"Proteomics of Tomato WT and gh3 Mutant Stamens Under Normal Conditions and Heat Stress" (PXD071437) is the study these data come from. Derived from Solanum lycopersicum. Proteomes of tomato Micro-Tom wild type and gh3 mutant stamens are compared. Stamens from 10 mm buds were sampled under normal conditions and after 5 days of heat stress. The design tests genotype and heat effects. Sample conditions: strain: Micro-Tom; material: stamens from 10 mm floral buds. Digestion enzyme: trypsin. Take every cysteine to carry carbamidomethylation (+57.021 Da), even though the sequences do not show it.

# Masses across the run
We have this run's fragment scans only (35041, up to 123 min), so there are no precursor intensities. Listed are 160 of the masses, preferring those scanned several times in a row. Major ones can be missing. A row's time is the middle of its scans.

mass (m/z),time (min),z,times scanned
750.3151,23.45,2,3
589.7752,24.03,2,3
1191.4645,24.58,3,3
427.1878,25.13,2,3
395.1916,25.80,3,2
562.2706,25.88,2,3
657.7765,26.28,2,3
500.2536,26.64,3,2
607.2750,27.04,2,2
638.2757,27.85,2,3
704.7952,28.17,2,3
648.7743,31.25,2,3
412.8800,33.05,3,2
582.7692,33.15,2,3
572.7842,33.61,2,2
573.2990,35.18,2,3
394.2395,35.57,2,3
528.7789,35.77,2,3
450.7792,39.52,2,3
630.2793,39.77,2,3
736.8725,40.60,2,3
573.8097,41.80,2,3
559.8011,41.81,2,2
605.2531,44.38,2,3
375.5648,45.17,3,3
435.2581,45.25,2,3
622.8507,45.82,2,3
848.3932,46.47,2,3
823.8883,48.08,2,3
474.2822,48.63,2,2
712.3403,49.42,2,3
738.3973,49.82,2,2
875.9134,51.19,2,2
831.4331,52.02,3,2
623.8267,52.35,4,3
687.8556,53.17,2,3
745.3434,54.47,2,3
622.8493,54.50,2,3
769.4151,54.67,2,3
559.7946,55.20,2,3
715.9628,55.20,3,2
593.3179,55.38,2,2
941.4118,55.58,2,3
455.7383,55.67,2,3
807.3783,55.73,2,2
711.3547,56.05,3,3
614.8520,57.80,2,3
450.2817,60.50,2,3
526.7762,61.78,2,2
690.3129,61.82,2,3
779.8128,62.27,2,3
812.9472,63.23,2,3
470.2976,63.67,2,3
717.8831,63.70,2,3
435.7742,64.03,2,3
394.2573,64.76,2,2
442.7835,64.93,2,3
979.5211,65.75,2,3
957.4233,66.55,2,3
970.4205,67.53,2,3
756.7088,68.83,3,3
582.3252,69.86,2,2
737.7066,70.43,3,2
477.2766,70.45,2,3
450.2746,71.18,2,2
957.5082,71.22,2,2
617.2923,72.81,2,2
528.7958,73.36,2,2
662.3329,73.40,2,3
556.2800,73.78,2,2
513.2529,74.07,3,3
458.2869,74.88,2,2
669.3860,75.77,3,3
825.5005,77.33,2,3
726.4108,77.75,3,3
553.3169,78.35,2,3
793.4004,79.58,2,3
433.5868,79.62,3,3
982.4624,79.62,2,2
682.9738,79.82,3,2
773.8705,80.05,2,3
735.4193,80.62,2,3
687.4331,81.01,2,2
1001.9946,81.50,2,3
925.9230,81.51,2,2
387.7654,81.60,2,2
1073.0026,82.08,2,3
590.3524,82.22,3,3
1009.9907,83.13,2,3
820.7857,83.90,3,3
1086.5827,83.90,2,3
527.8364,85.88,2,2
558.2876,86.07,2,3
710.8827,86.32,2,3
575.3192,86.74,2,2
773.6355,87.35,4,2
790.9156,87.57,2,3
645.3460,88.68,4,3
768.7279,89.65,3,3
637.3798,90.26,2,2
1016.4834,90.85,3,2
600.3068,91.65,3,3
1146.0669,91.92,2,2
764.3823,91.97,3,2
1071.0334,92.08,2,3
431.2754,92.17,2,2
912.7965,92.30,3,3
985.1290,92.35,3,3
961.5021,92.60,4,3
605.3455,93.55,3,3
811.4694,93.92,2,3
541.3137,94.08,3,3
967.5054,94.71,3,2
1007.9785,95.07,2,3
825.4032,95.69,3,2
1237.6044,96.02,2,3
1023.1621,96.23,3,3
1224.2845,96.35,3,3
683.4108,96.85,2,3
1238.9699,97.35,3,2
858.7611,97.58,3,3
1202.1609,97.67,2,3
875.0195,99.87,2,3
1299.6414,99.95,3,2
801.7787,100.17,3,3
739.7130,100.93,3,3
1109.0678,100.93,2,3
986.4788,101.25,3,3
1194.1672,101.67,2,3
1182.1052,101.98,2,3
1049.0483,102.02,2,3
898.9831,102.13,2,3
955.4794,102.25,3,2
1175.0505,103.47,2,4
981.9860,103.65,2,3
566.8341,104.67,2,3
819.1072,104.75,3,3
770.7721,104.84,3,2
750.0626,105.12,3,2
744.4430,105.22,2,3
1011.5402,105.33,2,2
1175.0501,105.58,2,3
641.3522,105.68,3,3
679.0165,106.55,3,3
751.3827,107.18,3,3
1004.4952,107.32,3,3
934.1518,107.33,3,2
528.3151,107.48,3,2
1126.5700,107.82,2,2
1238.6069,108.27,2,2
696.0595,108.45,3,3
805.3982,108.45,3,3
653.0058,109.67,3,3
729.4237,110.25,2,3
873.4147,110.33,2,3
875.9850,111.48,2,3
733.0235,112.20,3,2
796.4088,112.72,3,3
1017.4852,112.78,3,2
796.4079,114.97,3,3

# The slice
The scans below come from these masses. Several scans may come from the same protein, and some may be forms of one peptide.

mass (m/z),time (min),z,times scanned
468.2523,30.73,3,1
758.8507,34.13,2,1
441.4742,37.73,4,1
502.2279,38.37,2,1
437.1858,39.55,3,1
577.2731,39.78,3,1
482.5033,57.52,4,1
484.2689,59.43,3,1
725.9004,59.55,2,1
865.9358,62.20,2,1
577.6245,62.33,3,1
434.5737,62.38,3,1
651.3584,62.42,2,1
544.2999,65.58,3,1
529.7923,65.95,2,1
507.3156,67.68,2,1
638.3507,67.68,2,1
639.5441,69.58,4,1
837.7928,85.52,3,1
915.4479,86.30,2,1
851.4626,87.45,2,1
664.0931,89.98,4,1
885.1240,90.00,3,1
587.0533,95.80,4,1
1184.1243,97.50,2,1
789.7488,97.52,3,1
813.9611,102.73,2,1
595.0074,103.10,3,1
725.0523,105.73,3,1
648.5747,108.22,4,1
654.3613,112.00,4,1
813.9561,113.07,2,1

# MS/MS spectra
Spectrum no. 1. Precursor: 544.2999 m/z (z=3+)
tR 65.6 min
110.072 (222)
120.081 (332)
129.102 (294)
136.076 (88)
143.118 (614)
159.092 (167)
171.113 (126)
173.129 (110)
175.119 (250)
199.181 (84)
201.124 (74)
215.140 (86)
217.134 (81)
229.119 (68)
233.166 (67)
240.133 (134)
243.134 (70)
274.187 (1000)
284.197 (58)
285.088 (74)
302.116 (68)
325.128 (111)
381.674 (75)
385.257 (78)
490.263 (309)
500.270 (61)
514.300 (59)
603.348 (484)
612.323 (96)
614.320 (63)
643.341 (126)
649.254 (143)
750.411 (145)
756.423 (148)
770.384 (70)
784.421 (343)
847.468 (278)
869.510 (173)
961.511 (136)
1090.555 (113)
What each peak is:
175.119 → y1
274.187 → y2
490.263 → y4
603.348 → y5
750.411 → y6
847.468 → y7
961.511 → y8
1090.555 → y9
171.113 → b2
284.197 → b3
784.421 → b7
143.118 → a2
756.423 → a7
215.140 → int IT
243.134 → int IE
500.270 → int IEKE
120.081 → immonium F
Candidate: GIIEKENPFITDVR
Est. probability: 99%
Runners-up: none close
Protein: Uncharacterized protein (LOC101246961, A0A3Q7J2P9)

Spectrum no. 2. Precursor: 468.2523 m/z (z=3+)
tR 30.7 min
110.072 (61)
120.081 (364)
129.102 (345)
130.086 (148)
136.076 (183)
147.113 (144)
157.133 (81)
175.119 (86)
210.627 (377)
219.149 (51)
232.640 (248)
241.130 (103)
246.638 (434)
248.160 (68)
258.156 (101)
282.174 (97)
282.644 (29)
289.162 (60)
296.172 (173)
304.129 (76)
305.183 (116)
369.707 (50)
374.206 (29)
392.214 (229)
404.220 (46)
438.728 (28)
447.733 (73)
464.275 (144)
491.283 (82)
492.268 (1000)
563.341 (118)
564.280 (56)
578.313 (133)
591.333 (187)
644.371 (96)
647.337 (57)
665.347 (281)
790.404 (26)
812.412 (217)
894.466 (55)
What each peak is:
147.113 → y1
248.160 → y2
305.183 → y3
392.214 → y4
491.283 → y5
578.313 → y6
665.347 → y7
812.412 → y8
258.156 → b2
492.268 → b4
246.638 → b4 2+
591.333 → b5
296.172 → b5 2+
369.707 → b6 2+
129.102 → y1-H2O
130.086 → y1-NH3
374.206 → y4-H2O
647.337 → y7-H2O
241.130 → b2-NH3
404.220 → b7-H2O 2+
894.466 → b8-H2O
447.733 → b8-H2O 2+
464.275 → a4
563.341 → a5
110.072 → immonium H
120.081 → immonium F
Candidate: TRPHVFSSVSGTK
Est. probability: 99%
Runners-up: none close
Protein: Prohibitin (LOC101253149, A0A3Q7ISI0)

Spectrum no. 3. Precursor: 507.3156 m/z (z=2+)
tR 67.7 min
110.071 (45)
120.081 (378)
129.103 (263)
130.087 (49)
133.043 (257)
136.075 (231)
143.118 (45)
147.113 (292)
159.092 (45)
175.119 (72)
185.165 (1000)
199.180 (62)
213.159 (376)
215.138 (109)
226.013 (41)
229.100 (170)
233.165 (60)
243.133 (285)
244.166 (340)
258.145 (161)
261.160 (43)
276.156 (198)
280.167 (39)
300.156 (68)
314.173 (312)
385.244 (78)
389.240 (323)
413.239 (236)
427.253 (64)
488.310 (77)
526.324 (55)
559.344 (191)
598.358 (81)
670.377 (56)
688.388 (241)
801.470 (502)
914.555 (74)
What each peak is:
147.113 → y1
276.156 → y2
389.240 → y3
488.310 → y4
559.344 → y5
688.388 → y6
801.470 → y7
914.555 → y8
213.159 → b2
526.324 → b5
129.103 → y1-H2O
130.087 → y1-NH3
258.145 → y2-H2O
670.377 → y6-H2O
185.165 → a2
215.138 → int LE-CO
243.133 → int LE
300.156 → int EAV
314.173 → int LEA
413.239 → int LEAV
427.253 → int LLEA
Candidate: VLLEAVIEK
Est. probability: 99%
Runners-up: none close
Protein: Insulin degrading enzyme (ide, Q93YG9)

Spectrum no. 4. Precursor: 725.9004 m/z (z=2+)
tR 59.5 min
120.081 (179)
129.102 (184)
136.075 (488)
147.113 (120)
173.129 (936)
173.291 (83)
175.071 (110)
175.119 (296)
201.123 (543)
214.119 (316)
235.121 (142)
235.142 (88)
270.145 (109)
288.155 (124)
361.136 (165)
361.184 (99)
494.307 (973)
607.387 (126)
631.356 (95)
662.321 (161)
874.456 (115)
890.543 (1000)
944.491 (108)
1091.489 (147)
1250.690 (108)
What each peak is:
147.113 → y1
494.307 → y4
607.387 → y5
890.543 → y8
1250.690 → y12
201.123 → b2
288.155 → b3
129.102 → y1-H2O
270.145 → b3-H2O
173.129 → a2
175.071 → int SS
235.121 → int PH
361.136 → int SSAD
631.356 → int PSVLPH
Candidate: SLSSADPSVLPHLK
Est. probability: 90%
Runners-up: none close
Protein: Probable 26S proteasome non-ATPase regulatory subunit 3 (LOC101244534, A0A3Q7EUS0)

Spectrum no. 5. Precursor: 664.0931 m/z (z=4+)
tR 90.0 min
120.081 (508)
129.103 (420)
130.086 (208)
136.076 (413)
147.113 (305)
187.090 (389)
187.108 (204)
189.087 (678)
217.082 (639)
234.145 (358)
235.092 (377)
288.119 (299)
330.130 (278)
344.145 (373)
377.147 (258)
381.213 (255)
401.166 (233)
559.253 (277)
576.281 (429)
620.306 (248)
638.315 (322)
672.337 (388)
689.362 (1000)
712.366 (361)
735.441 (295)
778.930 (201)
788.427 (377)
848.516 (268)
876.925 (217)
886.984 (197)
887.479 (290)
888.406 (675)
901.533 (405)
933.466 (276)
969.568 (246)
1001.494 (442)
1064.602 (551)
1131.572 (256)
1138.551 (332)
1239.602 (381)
What each peak is:
147.113 → y1
234.145 → y2
381.213 → y3
638.315 → y6
888.406 → y8
1001.494 → y9
1138.551 → y10
1239.602 → y11
620.306 → y11 2+
712.366 → y13 2+
876.925 → y16 2+
933.466 → y17 2+
576.281 → b5
689.362 → b6
788.427 → b7
1131.572 → b10
129.103 → y1-H2O
130.086 → y1-NH3
559.253 → b5-NH3
672.337 → b6-NH3
330.130 → int DDV
344.145 → int LDD
377.147 → int DFN
401.166 → int DDVA
120.081 → immonium F
136.076 → immonium Y
Candidate: AKDFNIVLDDVAITHLSYGAEFSK
Est. probability: 99%
Runners-up: none close
Protein: Prohibitin (LOC101253149, A0A3Q7ISI0)

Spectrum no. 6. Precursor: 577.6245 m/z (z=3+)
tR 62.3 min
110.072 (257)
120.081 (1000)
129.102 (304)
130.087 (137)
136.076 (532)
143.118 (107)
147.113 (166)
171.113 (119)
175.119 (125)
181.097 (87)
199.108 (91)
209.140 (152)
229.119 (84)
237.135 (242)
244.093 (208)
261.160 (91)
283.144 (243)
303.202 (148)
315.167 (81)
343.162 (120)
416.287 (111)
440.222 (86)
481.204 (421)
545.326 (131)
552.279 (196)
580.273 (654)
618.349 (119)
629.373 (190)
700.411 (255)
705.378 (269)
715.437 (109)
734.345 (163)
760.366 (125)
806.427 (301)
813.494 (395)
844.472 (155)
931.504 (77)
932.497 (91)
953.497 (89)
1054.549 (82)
What each peak is:
147.113 → y1
303.202 → y3
416.287 → y4
618.349 → y6
705.378 → y7
806.427 → y8
953.497 → y9
1054.549 → y10
237.135 → b2
481.204 → b4
580.273 → b5
129.102 → y1-H2O
130.087 → y1-NH3
760.366 → b7-H2O
734.345 → b14-H2O 2+
209.140 → a2
552.279 → a5
143.118 → int LG-CO
171.113 → int LG
181.097 → int PT-H2O
199.108 → int PT
229.119 → int VE
110.072 → immonium H
120.081 → immonium F
Candidate: HVEDVPTFTSSDLGVK
Est. probability: 99%
Runners-up: none close
Protein: Cysteine proteinase inhibitor (LTC, A0A3Q7FN94)

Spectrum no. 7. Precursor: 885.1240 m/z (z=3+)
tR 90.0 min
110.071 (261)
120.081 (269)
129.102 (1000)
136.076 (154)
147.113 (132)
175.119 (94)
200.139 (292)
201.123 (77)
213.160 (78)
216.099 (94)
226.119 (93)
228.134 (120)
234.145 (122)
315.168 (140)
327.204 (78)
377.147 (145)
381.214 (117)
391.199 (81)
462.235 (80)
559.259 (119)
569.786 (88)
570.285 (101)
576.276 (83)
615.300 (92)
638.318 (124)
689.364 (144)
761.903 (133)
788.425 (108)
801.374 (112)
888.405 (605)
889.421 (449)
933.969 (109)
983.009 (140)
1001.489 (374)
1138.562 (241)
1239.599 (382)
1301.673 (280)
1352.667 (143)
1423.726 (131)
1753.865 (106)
Same neutral mass as scan 5, at another charge and at about the same time. Recurring here: scan 5's y1, y2, y3, y6, y8, y9, y10 and y11.
What each peak is:
147.113 → y1
234.145 → y2
381.214 → y3
638.318 → y6
801.374 → y7
888.405 → y8
1001.489 → y9
1138.562 → y10
569.786 → y10 2+
1239.599 → y11
1352.667 → y12
1423.726 → y13
761.903 → y14 2+
983.009 → y18 2+
200.139 → b2
315.168 → b3
462.235 → b4
576.276 → b5
689.364 → b6
788.425 → b7
1301.673 → b12
129.102 → y1-H2O
559.259 → b5-NH3
201.123 → int LS
213.160 → int IV
228.134 → int NI
327.204 → int NIV
377.147 → int DFN
391.199 → int KDF
110.071 → immonium H
120.081 → immonium F
136.076 → immonium Y
570.285 → y10 2+ isotope
Candidate: AKDFNIVLDDVAITHLSYGAEFSK
Est. probability: 99%
Runners-up: none close
Protein: Prohibitin (LOC101253149, A0A3Q7ISI0)

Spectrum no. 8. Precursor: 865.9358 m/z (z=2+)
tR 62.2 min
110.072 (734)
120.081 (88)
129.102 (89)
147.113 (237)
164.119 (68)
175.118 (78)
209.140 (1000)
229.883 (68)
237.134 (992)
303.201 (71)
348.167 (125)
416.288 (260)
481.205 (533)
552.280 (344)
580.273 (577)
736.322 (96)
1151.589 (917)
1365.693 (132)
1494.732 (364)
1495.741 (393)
The same neutral mass as scan 6, at another charge and at about the same time. Recurring here: that scan's b2, b4, b5, y1, y3 and y4.
What each peak is:
147.113 → y1
303.201 → y3
416.288 → y4
1151.589 → y11
1365.693 → y13
1494.732 → y14
237.134 → b2
481.205 → b4
580.273 → b5
129.102 → y1-H2O
348.167 → b3-H2O
209.140 → a2
552.280 → a5
110.072 → immonium H
120.081 → immonium F
1495.741 → y14 isotope
Candidate: HVEDVPTFTSSDLGVK
Est. probability: 90%
Runners-up: none close
Protein: Cysteine proteinase inhibitor (LTC, A0A3Q7FN94)

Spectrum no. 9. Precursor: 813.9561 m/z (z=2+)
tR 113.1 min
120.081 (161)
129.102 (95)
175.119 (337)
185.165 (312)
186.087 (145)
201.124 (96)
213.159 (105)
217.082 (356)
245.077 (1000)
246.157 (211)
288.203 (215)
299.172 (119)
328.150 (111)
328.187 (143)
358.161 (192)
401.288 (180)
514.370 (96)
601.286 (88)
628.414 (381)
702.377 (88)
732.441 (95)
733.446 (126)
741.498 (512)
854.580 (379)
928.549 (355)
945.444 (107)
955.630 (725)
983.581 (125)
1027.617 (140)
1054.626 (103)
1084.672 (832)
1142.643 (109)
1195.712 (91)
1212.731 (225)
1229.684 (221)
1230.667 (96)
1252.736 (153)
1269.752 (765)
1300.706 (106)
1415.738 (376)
What each peak is:
175.119 → y1
288.203 → y2
401.288 → y3
514.370 → y4
628.414 → y5
741.498 → y6
854.580 → y7
955.630 → y8
1084.672 → y9
1212.731 → y10
1269.752 → y11
245.077 → b2
358.161 → b3
1195.712 → y10-NH3
1252.736 → y11-NH3
217.082 → a2
186.087 → int GQ
299.172 → int LGQ
Candidate: DELGQETLLNLLLR
Est. probability: 99%
Runners-up: none close
Protein: Probable 26S proteasome non-ATPase regulatory subunit 3 (LOC101244534, A0A3Q7EUS0)

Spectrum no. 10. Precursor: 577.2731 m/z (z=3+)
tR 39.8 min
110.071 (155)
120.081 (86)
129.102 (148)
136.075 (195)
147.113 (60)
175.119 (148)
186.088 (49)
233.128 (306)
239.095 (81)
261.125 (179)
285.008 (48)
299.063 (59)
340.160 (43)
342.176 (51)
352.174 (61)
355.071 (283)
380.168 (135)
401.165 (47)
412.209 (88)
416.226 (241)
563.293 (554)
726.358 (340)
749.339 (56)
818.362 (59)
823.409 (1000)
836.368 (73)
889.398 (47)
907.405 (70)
What each peak is:
175.119 → y1
416.226 → y4
563.293 → y5
726.358 → y6
823.409 → y7
412.209 → y7 2+
186.088 → b2
380.168 → b4
749.339 → b8
836.368 → b9
907.405 → b10
342.176 → y3-NH3
818.362 → b9-H2O
889.398 → b10-H2O
352.174 → a4
233.128 → int PY-CO
261.125 → int PY
110.071 → immonium H
120.081 → immonium F
136.075 → immonium Y
Candidate: GQGHPTGNSAPYFGPSR
Est. probability: 99%
Runners-up: none close
Protein: Fumarylacetoacetase (LOC101254443, A0A3Q7ISW6)

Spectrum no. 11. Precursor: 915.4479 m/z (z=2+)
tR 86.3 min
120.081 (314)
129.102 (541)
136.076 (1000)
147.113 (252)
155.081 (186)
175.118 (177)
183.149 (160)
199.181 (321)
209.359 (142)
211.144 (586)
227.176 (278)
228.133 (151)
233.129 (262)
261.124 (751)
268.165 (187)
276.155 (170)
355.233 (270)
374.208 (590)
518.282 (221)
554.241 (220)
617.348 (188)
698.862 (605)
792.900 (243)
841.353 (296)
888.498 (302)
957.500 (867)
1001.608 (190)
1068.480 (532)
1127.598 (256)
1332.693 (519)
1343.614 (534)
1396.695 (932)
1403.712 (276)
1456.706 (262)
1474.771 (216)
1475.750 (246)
What each peak is:
147.113 → y1
276.155 → y2
554.241 → y4
841.353 → y7
1068.480 → y9
1343.614 → y11
1456.706 → y12
211.144 → b2
374.208 → b3
129.102 → y1-H2O
183.149 → a2
120.081 → immonium F
136.076 → immonium Y
Candidate: LPYIFQNLGTEYDEK
Est. probability: 99%
Runners-up: none close
Protein: Prohibitin (LOC101253149, A0A3Q7ISI0)
Likely co-fragmented peptide: ILQAADTDISALVEIEK/2 at m/z 915.00, with b2 227.176, b3 355.233, y4 518.282, y5 617.348, y8 888.498, y12 1332.693, y14 1474.771

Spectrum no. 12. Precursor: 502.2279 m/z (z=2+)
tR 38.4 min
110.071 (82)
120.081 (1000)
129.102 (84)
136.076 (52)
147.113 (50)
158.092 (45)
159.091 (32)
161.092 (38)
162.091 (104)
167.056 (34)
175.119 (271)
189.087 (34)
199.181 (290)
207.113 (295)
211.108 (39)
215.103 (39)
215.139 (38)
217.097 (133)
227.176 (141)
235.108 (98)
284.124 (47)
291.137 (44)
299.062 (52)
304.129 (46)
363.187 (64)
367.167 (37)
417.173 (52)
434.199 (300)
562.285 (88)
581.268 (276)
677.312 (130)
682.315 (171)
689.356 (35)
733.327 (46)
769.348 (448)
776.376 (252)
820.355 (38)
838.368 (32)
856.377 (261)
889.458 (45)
What each peak is:
175.119 → y1
434.199 → y4
581.268 → y5
291.137 → y5 2+
682.315 → y6
769.348 → y7
856.377 → y8
235.108 → b2
158.092 → y1-NH3
417.173 → y4-NH3
838.368 → y8-H2O
217.097 → b2-H2O
304.129 → b3-H2O
207.113 → a2
161.092 → int ST-CO
189.087 → int ST
120.081 → immonium F
Candidate: FSSTFGSDR
Est. probability: 99%
Runners-up: none close
Protein: Probable 26S proteasome non-ATPase regulatory subunit 3 (LOC101244534, A0A3Q7EUS0)
Likely co-fragmented peptide: LLVDAQTDK/2 at m/z 501.78, with y1 147.113, b2 227.176, y3 363.187, y5 562.285, y6 677.312, y7 776.376, y8 889.458

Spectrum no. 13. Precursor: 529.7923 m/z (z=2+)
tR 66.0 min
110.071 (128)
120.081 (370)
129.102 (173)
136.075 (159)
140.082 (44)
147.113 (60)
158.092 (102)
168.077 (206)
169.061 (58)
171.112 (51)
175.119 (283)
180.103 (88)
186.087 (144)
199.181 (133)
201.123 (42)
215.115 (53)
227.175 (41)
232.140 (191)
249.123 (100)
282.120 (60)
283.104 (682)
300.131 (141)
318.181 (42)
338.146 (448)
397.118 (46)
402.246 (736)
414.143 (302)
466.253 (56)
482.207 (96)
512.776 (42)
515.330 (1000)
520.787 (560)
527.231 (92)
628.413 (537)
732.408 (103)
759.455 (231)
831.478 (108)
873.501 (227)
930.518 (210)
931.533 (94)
What each peak is:
175.119 → y1
232.140 → y2
402.246 → y4
515.330 → y5
628.413 → y6
759.455 → y7
873.501 → y8
930.518 → y9
186.087 → b2
300.131 → b3
215.115 → y2-NH3
168.077 → b2-H2O
169.061 → b2-NH3
282.120 → b3-H2O
283.104 → b3-NH3
414.143 → b4-NH3
527.231 → b5-NH3
158.092 → a2
520.787 → precursor-H2O 2+
171.112 → int LG
199.181 → int LL-CO
227.175 → int LL
Candidate: QGNMLLGLGR
Est. probability: 99%
Runners-up: none close
Protein: Prohibitin (LOC101253149, A0A3Q7ISI0)

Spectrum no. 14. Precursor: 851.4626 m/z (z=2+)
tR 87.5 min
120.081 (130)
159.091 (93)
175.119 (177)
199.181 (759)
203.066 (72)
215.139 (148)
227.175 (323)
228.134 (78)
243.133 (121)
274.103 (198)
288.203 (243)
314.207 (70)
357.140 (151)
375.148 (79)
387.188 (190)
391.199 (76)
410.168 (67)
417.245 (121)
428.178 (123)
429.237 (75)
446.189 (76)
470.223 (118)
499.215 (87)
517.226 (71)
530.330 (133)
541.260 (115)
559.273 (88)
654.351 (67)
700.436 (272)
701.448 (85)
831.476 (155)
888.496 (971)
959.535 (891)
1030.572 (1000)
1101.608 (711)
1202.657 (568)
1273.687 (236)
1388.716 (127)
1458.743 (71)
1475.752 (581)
What each peak is:
175.119 → y1
288.203 → y2
417.245 → y3
530.330 → y4
700.436 → y6
831.476 → y7
888.496 → y8
959.535 → y9
1030.572 → y10
1101.608 → y11
1202.657 → y12
1273.687 → y13
1388.716 → y14
1475.752 → y15
227.175 → b2
314.207 → b3
429.237 → b4
654.351 → b7-H2O
199.181 → a2
203.066 → int SD
215.139 → int IE-CO
243.133 → int IE
274.103 → int SDA
375.148 → int SDAT
387.188 → int ISDA
Candidate: LISDATAAAGMGLIELR
Est. probability: 99%
Runners-up: none close
Protein: Prohibitin (LOC101253149, A0A3Q7ISI0)

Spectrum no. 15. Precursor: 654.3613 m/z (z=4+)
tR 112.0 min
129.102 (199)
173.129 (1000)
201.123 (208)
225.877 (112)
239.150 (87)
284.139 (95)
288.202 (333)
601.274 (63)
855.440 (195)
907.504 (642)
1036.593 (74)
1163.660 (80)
What each peak is:
288.202 → y2
907.504 → y7
1163.660 → y9
201.123 → b2
173.129 → a2
284.139 → int PW
Candidate: TVGEGTHFLIPWLQKPFIFDIR
Est. probability: 60%
Runners-up: none close
Protein: Prohibitin (LOC101253149, A0A3Q7ISI0), if the peptide is right

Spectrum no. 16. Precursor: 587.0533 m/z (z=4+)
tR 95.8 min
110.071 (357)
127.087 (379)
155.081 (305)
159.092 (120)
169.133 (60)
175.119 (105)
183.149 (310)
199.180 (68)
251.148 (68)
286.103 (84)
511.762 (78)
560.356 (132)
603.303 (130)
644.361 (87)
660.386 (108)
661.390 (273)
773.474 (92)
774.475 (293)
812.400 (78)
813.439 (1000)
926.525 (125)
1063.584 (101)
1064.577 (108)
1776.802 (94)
What each peak is:
175.119 → y1
603.303 → y5
813.439 → y7
926.525 → y8
1063.584 → y9
155.081 → b2
127.087 → a2
110.071 → immonium H
159.092 → immonium W
Candidate: GPENPINLNWFHLPIAYHGR
Est. probability: 90%
Runners-up: none close
Protein: Fumarylacetoacetase (LOC101254443, A0A3Q7ISW6)

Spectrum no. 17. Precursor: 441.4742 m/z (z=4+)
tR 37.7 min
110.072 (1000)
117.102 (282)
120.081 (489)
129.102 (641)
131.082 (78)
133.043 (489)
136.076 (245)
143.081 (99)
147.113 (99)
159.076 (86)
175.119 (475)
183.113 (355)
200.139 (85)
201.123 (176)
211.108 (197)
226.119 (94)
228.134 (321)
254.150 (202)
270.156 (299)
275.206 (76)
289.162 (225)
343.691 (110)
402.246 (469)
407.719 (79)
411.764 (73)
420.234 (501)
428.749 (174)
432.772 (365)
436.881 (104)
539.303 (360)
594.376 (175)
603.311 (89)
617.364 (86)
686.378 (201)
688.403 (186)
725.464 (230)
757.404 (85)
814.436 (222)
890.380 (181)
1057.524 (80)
What each peak is:
175.119 → y1
289.162 → y2
402.246 → y3
539.303 → y4
270.156 → y4 2+
686.378 → y5
343.691 → y5 2+
757.404 → y6
814.436 → y7
407.719 → y7 2+
1057.524 → y9
436.881 → y11 3+
228.134 → b2
211.108 → b2-NH3
200.139 → a2
110.072 → immonium H
120.081 → immonium F
Candidate: VQVQHNNEGAFHLNR
Est. probability: 99%
Runners-up: none close
Protein: Cysteine proteinase inhibitor (LTC, A0A3Q7FN94)

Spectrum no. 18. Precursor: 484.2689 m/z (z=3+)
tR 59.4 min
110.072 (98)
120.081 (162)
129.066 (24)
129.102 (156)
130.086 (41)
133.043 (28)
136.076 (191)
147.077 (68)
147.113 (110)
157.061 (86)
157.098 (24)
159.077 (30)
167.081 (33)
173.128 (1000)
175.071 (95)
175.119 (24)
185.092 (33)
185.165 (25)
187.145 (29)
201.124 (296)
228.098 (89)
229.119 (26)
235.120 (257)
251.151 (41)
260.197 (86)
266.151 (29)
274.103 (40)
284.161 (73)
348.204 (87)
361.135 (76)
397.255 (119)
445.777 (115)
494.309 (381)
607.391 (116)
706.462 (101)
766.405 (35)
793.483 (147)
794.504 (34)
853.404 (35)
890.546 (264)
Same neutral mass as scan 4, in a different charge state and at about the same time. The peaks in common include that scan's b2, y1, y4, y5 and y8.
What each peak is:
147.113 → y1
260.197 → y2
397.255 → y3
494.309 → y4
607.391 → y5
706.462 → y6
890.546 → y8
445.777 → y8 2+
201.124 → b2
129.102 → y1-H2O
130.086 → y1-NH3
173.128 → a2
147.077 → int SS-CO
157.061 → int SS-H2O
157.098 → int PS-CO
159.077 → int SA
167.081 → int PS-H2O
175.071 → int SS
185.092 → int PS
235.120 → int PH
251.151 → int HL
266.151 → int PSV-H2O
274.103 → int SAD
284.161 → int PSV
348.204 → int LPH
361.135 → int SSAD
110.072 → immonium H
Candidate: SLSSADPSVLPHLK
Est. probability: 99%
Runners-up: none close
Protein: Probable 26S proteasome non-ATPase regulatory subunit 3 (LOC101244534, A0A3Q7EUS0)

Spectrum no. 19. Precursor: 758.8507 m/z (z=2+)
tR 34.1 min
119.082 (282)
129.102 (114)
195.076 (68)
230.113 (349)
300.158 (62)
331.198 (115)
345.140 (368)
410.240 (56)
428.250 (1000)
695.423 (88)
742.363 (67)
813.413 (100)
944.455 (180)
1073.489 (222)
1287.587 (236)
What each peak is:
331.198 → y3
428.250 → y4
742.363 → y7
813.413 → y8
944.455 → y9
1073.489 → y10
1287.587 → y12
230.113 → b2
345.140 → b3
129.102 → y1-H2O
410.240 → y4-H2O
Candidate: TQDVEMADQAPPSK
Est. probability: 99%
Runners-up: none close
Protein: Probable 26S proteasome non-ATPase regulatory subunit 3 (LOC101244534, A0A3Q7EUS0)

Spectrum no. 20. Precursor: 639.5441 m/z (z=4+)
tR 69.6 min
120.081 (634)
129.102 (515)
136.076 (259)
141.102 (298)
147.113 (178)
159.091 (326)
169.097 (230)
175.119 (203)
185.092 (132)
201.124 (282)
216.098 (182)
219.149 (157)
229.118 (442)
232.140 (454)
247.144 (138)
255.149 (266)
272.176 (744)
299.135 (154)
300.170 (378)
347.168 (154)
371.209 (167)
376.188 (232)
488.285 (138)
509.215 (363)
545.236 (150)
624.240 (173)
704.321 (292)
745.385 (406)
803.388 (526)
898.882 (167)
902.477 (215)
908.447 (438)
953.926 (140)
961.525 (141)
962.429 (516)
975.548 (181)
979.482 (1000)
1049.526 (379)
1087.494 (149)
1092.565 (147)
What each peak is: none made
Candidate: unassigned

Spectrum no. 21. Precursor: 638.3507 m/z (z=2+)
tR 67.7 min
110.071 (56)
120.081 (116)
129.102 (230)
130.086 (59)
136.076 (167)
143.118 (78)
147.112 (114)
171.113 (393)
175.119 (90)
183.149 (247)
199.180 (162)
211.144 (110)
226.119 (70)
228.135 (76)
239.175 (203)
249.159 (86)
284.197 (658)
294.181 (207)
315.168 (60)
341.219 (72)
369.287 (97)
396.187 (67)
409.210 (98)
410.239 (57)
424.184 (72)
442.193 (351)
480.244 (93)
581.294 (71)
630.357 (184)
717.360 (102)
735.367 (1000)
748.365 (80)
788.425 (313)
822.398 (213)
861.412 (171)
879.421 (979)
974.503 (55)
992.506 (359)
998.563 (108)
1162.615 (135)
What each peak is:
147.112 → y1
294.181 → y2
409.210 → y3
480.244 → y4
581.294 → y5
735.367 → y7
822.398 → y8
879.421 → y9
992.506 → y10
1162.615 → y12
171.113 → b2
284.197 → b3
129.102 → y1-H2O
130.086 → y1-NH3
717.360 → y7-H2O
861.412 → y9-H2O
974.503 → y10-H2O
143.118 → a2
341.219 → int GLIG
442.193 → int PGTAD
120.081 → immonium F
Candidate: IGLIGSPGTADFK
Est. probability: 99%
Runners-up: none close
Protein: Uncharacterized protein (LOC101246961, A0A3Q7J2P9)

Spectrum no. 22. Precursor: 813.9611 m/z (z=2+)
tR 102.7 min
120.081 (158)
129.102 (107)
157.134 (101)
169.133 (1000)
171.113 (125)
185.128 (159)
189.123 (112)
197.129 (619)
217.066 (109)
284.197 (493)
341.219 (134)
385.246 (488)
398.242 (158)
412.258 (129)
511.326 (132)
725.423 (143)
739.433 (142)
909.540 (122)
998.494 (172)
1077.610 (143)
What each peak is:
189.123 → y2
385.246 → y4
185.128 → b2
284.197 → b3
398.242 → b4
511.326 → b5
739.433 → b7
909.540 → b9
171.113 → y2-H2O
725.423 → y8-CH4SO
157.134 → a2
169.133 → int PV-CO
197.129 → int PV
341.219 → int NIL
Candidate: IAVNILDVAVSM[+15.9949]PVIG
Est. probability: 99%
Runners-up: none close
Protein: Uncharacterized protein (LOC101246961, A0A3Q7J2P9)

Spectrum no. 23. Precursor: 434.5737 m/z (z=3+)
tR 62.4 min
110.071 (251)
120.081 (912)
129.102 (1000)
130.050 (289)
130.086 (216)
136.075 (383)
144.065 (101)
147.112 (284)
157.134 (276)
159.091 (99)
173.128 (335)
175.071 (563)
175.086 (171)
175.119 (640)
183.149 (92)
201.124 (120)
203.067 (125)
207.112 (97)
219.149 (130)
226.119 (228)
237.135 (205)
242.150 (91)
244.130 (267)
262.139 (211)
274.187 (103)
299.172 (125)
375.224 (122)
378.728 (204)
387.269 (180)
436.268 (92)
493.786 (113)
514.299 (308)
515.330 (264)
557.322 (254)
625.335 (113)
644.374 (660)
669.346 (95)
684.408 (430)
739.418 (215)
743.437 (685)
What each peak is:
175.119 → y1
274.187 → y2
387.269 → y3
515.330 → y4
644.374 → y5
743.437 → y6
436.268 → y7 2+
493.786 → y8 2+
203.067 → b2
175.071 → a2
Candidate: DSLDKVEQLVR
Est. probability: 99%
Runners-up: none close
Protein: Insulin degrading enzyme (ide, Q93YG9)

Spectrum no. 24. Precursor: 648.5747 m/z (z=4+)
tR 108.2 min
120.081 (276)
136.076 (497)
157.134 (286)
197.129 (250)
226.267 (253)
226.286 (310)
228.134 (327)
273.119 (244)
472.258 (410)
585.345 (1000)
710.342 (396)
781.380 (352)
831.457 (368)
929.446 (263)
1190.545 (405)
What each peak is:
710.342 → y6
781.380 → y7
1190.545 → y10
228.134 → b2
472.258 → b4
585.345 → b5
197.129 → int PV
120.081 → immonium F
136.076 → immonium Y
Candidate: VQMLLPVAIGDYTDFFASMHHAK
Est. probability: 90%
Runners-up: none close
Protein: Fumarylacetoacetase (LOC101254443, A0A3Q7ISW6)

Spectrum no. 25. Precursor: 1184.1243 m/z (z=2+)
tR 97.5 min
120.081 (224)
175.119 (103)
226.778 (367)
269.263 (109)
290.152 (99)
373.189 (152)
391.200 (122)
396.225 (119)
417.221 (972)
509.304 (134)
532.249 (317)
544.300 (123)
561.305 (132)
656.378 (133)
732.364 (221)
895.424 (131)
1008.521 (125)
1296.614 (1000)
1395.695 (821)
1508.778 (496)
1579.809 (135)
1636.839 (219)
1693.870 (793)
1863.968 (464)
What each peak is:
175.119 → y1
417.221 → y4
532.249 → y5
732.364 → y7
895.424 → y8
1008.521 → y9
1296.614 → y12
1395.695 → y13
1508.778 → y14
1579.809 → y15
1636.839 → y16
1693.870 → y17
1863.968 → y19
290.152 → b3
391.200 → b4
561.305 → b6
373.189 → b4-H2O
656.378 → b7-H2O
120.081 → immonium F
Candidate: AAFTLGLGGALVNSSLYTVDGGQR
Est. probability: 99%
Runners-up: none close
Protein: Prohibitin (LOC101253149, A0A3Q7ISI0)

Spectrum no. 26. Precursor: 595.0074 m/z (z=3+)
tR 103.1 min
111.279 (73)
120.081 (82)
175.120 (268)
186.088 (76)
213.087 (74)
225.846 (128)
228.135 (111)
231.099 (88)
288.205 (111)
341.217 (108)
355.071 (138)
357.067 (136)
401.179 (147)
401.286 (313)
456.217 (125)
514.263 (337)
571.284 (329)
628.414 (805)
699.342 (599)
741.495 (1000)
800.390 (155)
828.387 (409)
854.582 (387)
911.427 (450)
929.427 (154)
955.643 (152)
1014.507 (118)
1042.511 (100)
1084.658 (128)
Against scan 9, this peptide measures about 156.10 Da heavier. The peaks in common include scan 9's y1, y2, y3, y5, y6, y7, y8 and y9. Shifted by that mass: scan 9's b2 to 401.179 (b3 here), b3 to 514.263 (b4 here).
What each peak is:
175.120 → y1
288.205 → y2
401.286 → y3
628.414 → y5
741.495 → y6
854.582 → y7
955.643 → y8
1084.658 → y9
401.179 → b3
514.263 → b4
571.284 → b5
699.342 → b6
828.387 → b7
929.427 → b8
1042.511 → b9
911.427 → b8-H2O
456.217 → b8-H2O 2+
800.390 → a7
186.088 → int GQ
213.087 → int ET-H2O
228.135 → int LN
231.099 → int ET
341.217 → int LLN
Candidate: RDELGQETLLNLLLR
Est. probability: 99%
Runners-up: none close
Protein: Probable 26S proteasome non-ATPase regulatory subunit 3 (LOC101244534, A0A3Q7EUS0)

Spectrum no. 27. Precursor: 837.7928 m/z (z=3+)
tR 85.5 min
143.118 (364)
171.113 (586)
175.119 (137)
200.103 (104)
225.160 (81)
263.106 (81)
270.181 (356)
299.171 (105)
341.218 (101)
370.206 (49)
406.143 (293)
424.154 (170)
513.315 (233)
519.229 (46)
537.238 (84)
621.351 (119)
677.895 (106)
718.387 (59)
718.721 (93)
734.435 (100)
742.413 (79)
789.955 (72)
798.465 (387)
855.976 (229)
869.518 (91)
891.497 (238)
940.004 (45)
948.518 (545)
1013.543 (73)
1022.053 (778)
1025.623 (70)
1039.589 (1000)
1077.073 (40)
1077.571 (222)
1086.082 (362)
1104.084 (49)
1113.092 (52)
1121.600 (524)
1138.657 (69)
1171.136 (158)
What each peak is:
175.119 → y1
869.518 → y8
1025.623 → y9
513.315 → y9 2+
621.351 → y11 2+
677.895 → y12 2+
734.435 → y13 2+
798.465 → y14 2+
855.976 → y15 2+
891.497 → y16 2+
948.518 → y17 2+
1022.053 → y18 2+
1086.082 → y19 2+
1121.600 → y20 2+
1171.136 → y21 2+
171.113 → b2
270.181 → b3
341.218 → b4
789.955 → y14-NH3 2+
940.004 → y17-NH3 2+
1013.543 → y18-NH3 2+
1077.073 → y19-H2O 2+
1077.571 → y19-NH3 2+
1113.092 → y20-NH3 2+
143.118 → a2
200.103 → int AQ
299.171 → int VAQ
Candidate: AVVAQFNADQLLTDRPQVSALVR
Est. probability: 99%
Runners-up: none close
Protein: Prohibitin (LOC101253149, A0A3Q7ISI0)

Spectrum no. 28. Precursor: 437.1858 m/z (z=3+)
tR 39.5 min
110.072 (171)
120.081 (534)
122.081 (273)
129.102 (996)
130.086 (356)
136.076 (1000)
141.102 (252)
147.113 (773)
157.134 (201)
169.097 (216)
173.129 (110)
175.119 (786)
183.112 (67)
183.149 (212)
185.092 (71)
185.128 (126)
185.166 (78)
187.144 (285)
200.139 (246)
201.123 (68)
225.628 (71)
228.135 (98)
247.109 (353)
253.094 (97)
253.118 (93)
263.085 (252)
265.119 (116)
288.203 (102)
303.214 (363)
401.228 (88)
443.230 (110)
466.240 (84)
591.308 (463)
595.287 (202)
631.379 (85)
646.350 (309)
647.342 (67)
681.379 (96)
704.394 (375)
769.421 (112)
What each peak is: none made
Candidate: no confident match

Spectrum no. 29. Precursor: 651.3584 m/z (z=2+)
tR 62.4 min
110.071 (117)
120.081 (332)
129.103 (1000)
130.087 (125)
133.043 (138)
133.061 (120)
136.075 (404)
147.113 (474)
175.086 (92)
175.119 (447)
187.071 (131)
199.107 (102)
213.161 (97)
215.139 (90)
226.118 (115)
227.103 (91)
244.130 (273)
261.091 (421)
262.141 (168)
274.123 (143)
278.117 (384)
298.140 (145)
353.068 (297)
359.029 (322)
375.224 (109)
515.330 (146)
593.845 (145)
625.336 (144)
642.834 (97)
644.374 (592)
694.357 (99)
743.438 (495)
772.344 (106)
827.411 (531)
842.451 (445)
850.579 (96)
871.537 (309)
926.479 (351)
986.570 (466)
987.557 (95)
The same neutral mass as scan 23, in a different charge state and at about the same time. Shared peaks include that scan's y1, y4, y5 and y6.
What each peak is:
175.119 → y1
515.330 → y4
644.374 → y5
743.438 → y6
871.537 → y7
986.570 → y8
593.845 → y10 2+
298.140 → b3-H2O
Candidate: DSLDKVEQLVR
Est. probability: 99%
Runners-up: none close
Protein: Insulin degrading enzyme (ide, Q93YG9)

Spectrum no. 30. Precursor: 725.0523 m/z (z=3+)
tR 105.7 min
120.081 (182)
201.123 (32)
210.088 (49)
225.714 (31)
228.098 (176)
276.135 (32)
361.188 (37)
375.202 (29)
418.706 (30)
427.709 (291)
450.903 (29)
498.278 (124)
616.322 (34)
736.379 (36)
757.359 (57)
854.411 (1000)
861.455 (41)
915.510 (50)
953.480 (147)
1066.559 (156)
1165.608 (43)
What each peak is:
498.278 → y4
757.359 → y7
854.411 → y8
427.709 → y8 2+
953.480 → y9
1066.559 → y10
418.706 → y8-H2O 2+
228.098 → b3-H2O
201.123 → int SL
276.135 → int GAF
361.188 → int NFV
375.202 → int FLN
120.081 → immonium F
Candidate: ASSLGAFLNFVLVPGSDVHSR
Est. probability: 90%
Runners-up: none close
Protein: Probable 26S proteasome non-ATPase regulatory subunit 3 (LOC101244534, A0A3Q7EUS0)

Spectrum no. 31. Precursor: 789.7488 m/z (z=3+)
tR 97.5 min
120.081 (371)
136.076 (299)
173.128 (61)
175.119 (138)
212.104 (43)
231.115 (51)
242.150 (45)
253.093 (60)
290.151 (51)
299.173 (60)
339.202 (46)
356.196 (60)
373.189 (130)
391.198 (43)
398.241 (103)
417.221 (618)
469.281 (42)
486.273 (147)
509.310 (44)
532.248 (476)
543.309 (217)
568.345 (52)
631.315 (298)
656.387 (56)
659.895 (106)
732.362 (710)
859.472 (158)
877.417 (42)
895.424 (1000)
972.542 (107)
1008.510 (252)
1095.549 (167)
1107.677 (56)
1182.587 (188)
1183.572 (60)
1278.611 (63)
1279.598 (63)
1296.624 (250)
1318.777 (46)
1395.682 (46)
Same neutral mass as scan 25, in a different charge state and at about the same time. The peaks in common include scan 25's y1, y4, y5, y7, y8, y9, y12 and y13.
What each peak is:
175.119 → y1
417.221 → y4
532.248 → y5
631.315 → y6
732.362 → y7
895.424 → y8
1008.510 → y9
1095.549 → y10
1182.587 → y11
1296.624 → y12
1395.682 → y13
290.151 → b3
391.198 → b4
859.472 → b10
972.542 → b11
877.417 → y8-H2O
1278.611 → y12-H2O
1279.598 → y12-NH3
373.189 → b4-H2O
486.273 → b5-H2O
656.387 → b7-H2O
242.150 → int GAL
299.173 → int LGGA
398.241 → int ALVN
120.081 → immonium F
136.076 → immonium Y
Candidate: AAFTLGLGGALVNSSLYTVDGGQR
Est. probability: 99%
Runners-up: none close
Protein: Prohibitin (LOC101253149, A0A3Q7ISI0)

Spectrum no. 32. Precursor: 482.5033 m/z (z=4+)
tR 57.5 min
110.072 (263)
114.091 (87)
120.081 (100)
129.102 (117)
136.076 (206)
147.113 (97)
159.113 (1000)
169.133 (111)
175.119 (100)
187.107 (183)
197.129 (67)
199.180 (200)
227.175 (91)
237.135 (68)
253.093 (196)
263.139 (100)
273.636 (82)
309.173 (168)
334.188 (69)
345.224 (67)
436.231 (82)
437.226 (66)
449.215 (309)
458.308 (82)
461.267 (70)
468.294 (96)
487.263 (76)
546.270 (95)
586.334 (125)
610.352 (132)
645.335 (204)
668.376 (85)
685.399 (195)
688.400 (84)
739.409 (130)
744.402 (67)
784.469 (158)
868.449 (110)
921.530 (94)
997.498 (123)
What each peak is:
147.113 → y1
468.294 → y4
668.376 → y6
739.409 → y7
868.449 → y8
997.498 → y9
187.107 → b2
129.102 → y1-H2O
159.113 → a2
334.188 → int PVH
449.215 → int PVHD
546.270 → int PVHDP
645.335 → int PVHDPV
110.072 → immonium H
Candidate: SVPVHDPVVEEAAEHAIK
Est. probability: 90%
Runners-up: none close
Protein: Cysteine proteinase inhibitor (LTC, A0A3Q7FN94)
Likely co-fragmented peptide: ILAAGVHVVVGTPGR/3 at m/z 482.62, with y1 175.119, b2 227.175, y5 487.263, y6 586.334, y7 685.399, y8 784.469, y9 921.530

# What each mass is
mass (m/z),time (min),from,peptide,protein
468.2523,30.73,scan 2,TRPHVFSSVSGTK,Prohibitin (A0A3Q7ISI0)
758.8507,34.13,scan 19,TQDVEMADQAPPSK,Probable 26S proteasome non-ATPase regulatory subunit 3 (A0A3Q7EUS0)
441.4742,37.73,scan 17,VQVQHNNEGAFHLNR,LTC
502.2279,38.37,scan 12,FSSTFGSDR,Probable 26S proteasome non-ATPase regulatory subunit 3 (A0A3Q7EUS0)
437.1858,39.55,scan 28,no label,-
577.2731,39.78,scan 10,GQGHPTGNSAPYFGPSR,Fumarylacetoacetase (A0A3Q7ISW6)
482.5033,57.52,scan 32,SVPVHDPVVEEAAEHAIK,LTC
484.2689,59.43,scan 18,SLSSADPSVLPHLK,Probable 26S proteasome non-ATPase regulatory subunit 3 (A0A3Q7EUS0)
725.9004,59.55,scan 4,SLSSADPSVLPHLK,Probable 26S proteasome non-ATPase regulatory subunit 3 (A0A3Q7EUS0)
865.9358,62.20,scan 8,HVEDVPTFTSSDLGVK,LTC
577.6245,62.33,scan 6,HVEDVPTFTSSDLGVK,LTC
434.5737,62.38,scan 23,DSLDKVEQLVR,ide
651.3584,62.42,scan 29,DSLDKVEQLVR,ide
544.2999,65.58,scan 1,GIIEKENPFITDVR,Uncharacterized protein (A0A3Q7J2P9)
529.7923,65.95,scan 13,QGNMLLGLGR,Prohibitin (A0A3Q7ISI0)
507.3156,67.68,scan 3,VLLEAVIEK,ide
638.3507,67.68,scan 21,IGLIGSPGTADFK,Uncharacterized protein (A0A3Q7J2P9)
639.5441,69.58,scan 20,no label,-
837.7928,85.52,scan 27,AVVAQFNADQLLTDRPQVSALVR,Prohibitin (A0A3Q7ISI0)
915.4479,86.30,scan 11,LPYIFQNLGTEYDEK,Prohibitin (A0A3Q7ISI0)
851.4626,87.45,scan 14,LISDATAAAGMGLIELR,Prohibitin (A0A3Q7ISI0)
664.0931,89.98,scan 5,AKDFNIVLDDVAITHLSYGAEFSK,Prohibitin (A0A3Q7ISI0)
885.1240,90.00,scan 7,AKDFNIVLDDVAITHLSYGAEFSK,Prohibitin (A0A3Q7ISI0)
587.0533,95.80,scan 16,GPENPINLNWFHLPIAYHGR,Fumarylacetoacetase (A0A3Q7ISW6)
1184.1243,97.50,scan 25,AAFTLGLGGALVNSSLYTVDGGQR,Prohibitin (A0A3Q7ISI0)
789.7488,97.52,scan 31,AAFTLGLGGALVNSSLYTVDGGQR,Prohibitin (A0A3Q7ISI0)
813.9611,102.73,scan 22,IAVNILDVAVSM[+15.9949]PVIG,Uncharacterized protein (A0A3Q7J2P9)
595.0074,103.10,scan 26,RDELGQETLLNLLLR,Probable 26S proteasome non-ATPase regulatory subunit 3 (A0A3Q7EUS0)
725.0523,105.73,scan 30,ASSLGAFLNFVLVPGSDVHSR,Probable 26S proteasome non-ATPase regulatory subunit 3 (A0A3Q7EUS0)
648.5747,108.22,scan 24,VQMLLPVAIGDYTDFFASMHHAK,Fumarylacetoacetase (A0A3Q7ISW6)
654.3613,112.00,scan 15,TVGEGTHFLIPWLQKPFIFDIR (uncertain),"Prohibitin (A0A3Q7ISI0), if the peptide is right"
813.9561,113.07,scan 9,DELGQETLLNLLLR,Probable 26S proteasome non-ATPase regulatory subunit 3 (A0A3Q7EUS0)

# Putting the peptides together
- Scans 1, 21 and 22: 3 peptides of Uncharacterized protein (LOC101246961, A0A3Q7J2P9). These scans cover residues 64-90 and 96-111 of its 111 residues.
- Scans 2, 5, 7, 11, 13, 14, 25, 27 and 31: 7 peptides of Prohibitin (LOC101253149, A0A3Q7ISI0). These scans cover residues 35-58, 94-106, 126-140, 152-174, 181-204, 246-262 and 286-295 of its 321 residues. Scan 15 may belong here too.
- Scans 3, 23 and 29: 2 peptides of Insulin degrading enzyme (ide, Q93YG9). These scans cover residues 222-232 and 599-607 of its 971 residues.
- Scans 4, 9, 12, 18, 19, 26 and 30: 6 peptides of Probable 26S proteasome non-ATPase regulatory subunit 3 (LOC101244534, A0A3Q7EUS0). These scans cover residues 2-29, 63-83, 195-209 and 334-342 of its 487 residues.
- Scans 6, 8, 17 and 32: 3 peptides of Cysteine proteinase inhibitor (LTC, A0A3Q7FN94). These scans cover residues 126-141, 151-168 and 216-230 of its 235 residues.
- Scans 10, 16 and 24: 3 peptides of Fumarylacetoacetase (LOC101254443, A0A3Q7ISW6). These scans cover residues 117-139, 147-166 and 182-198 of its 420 residues.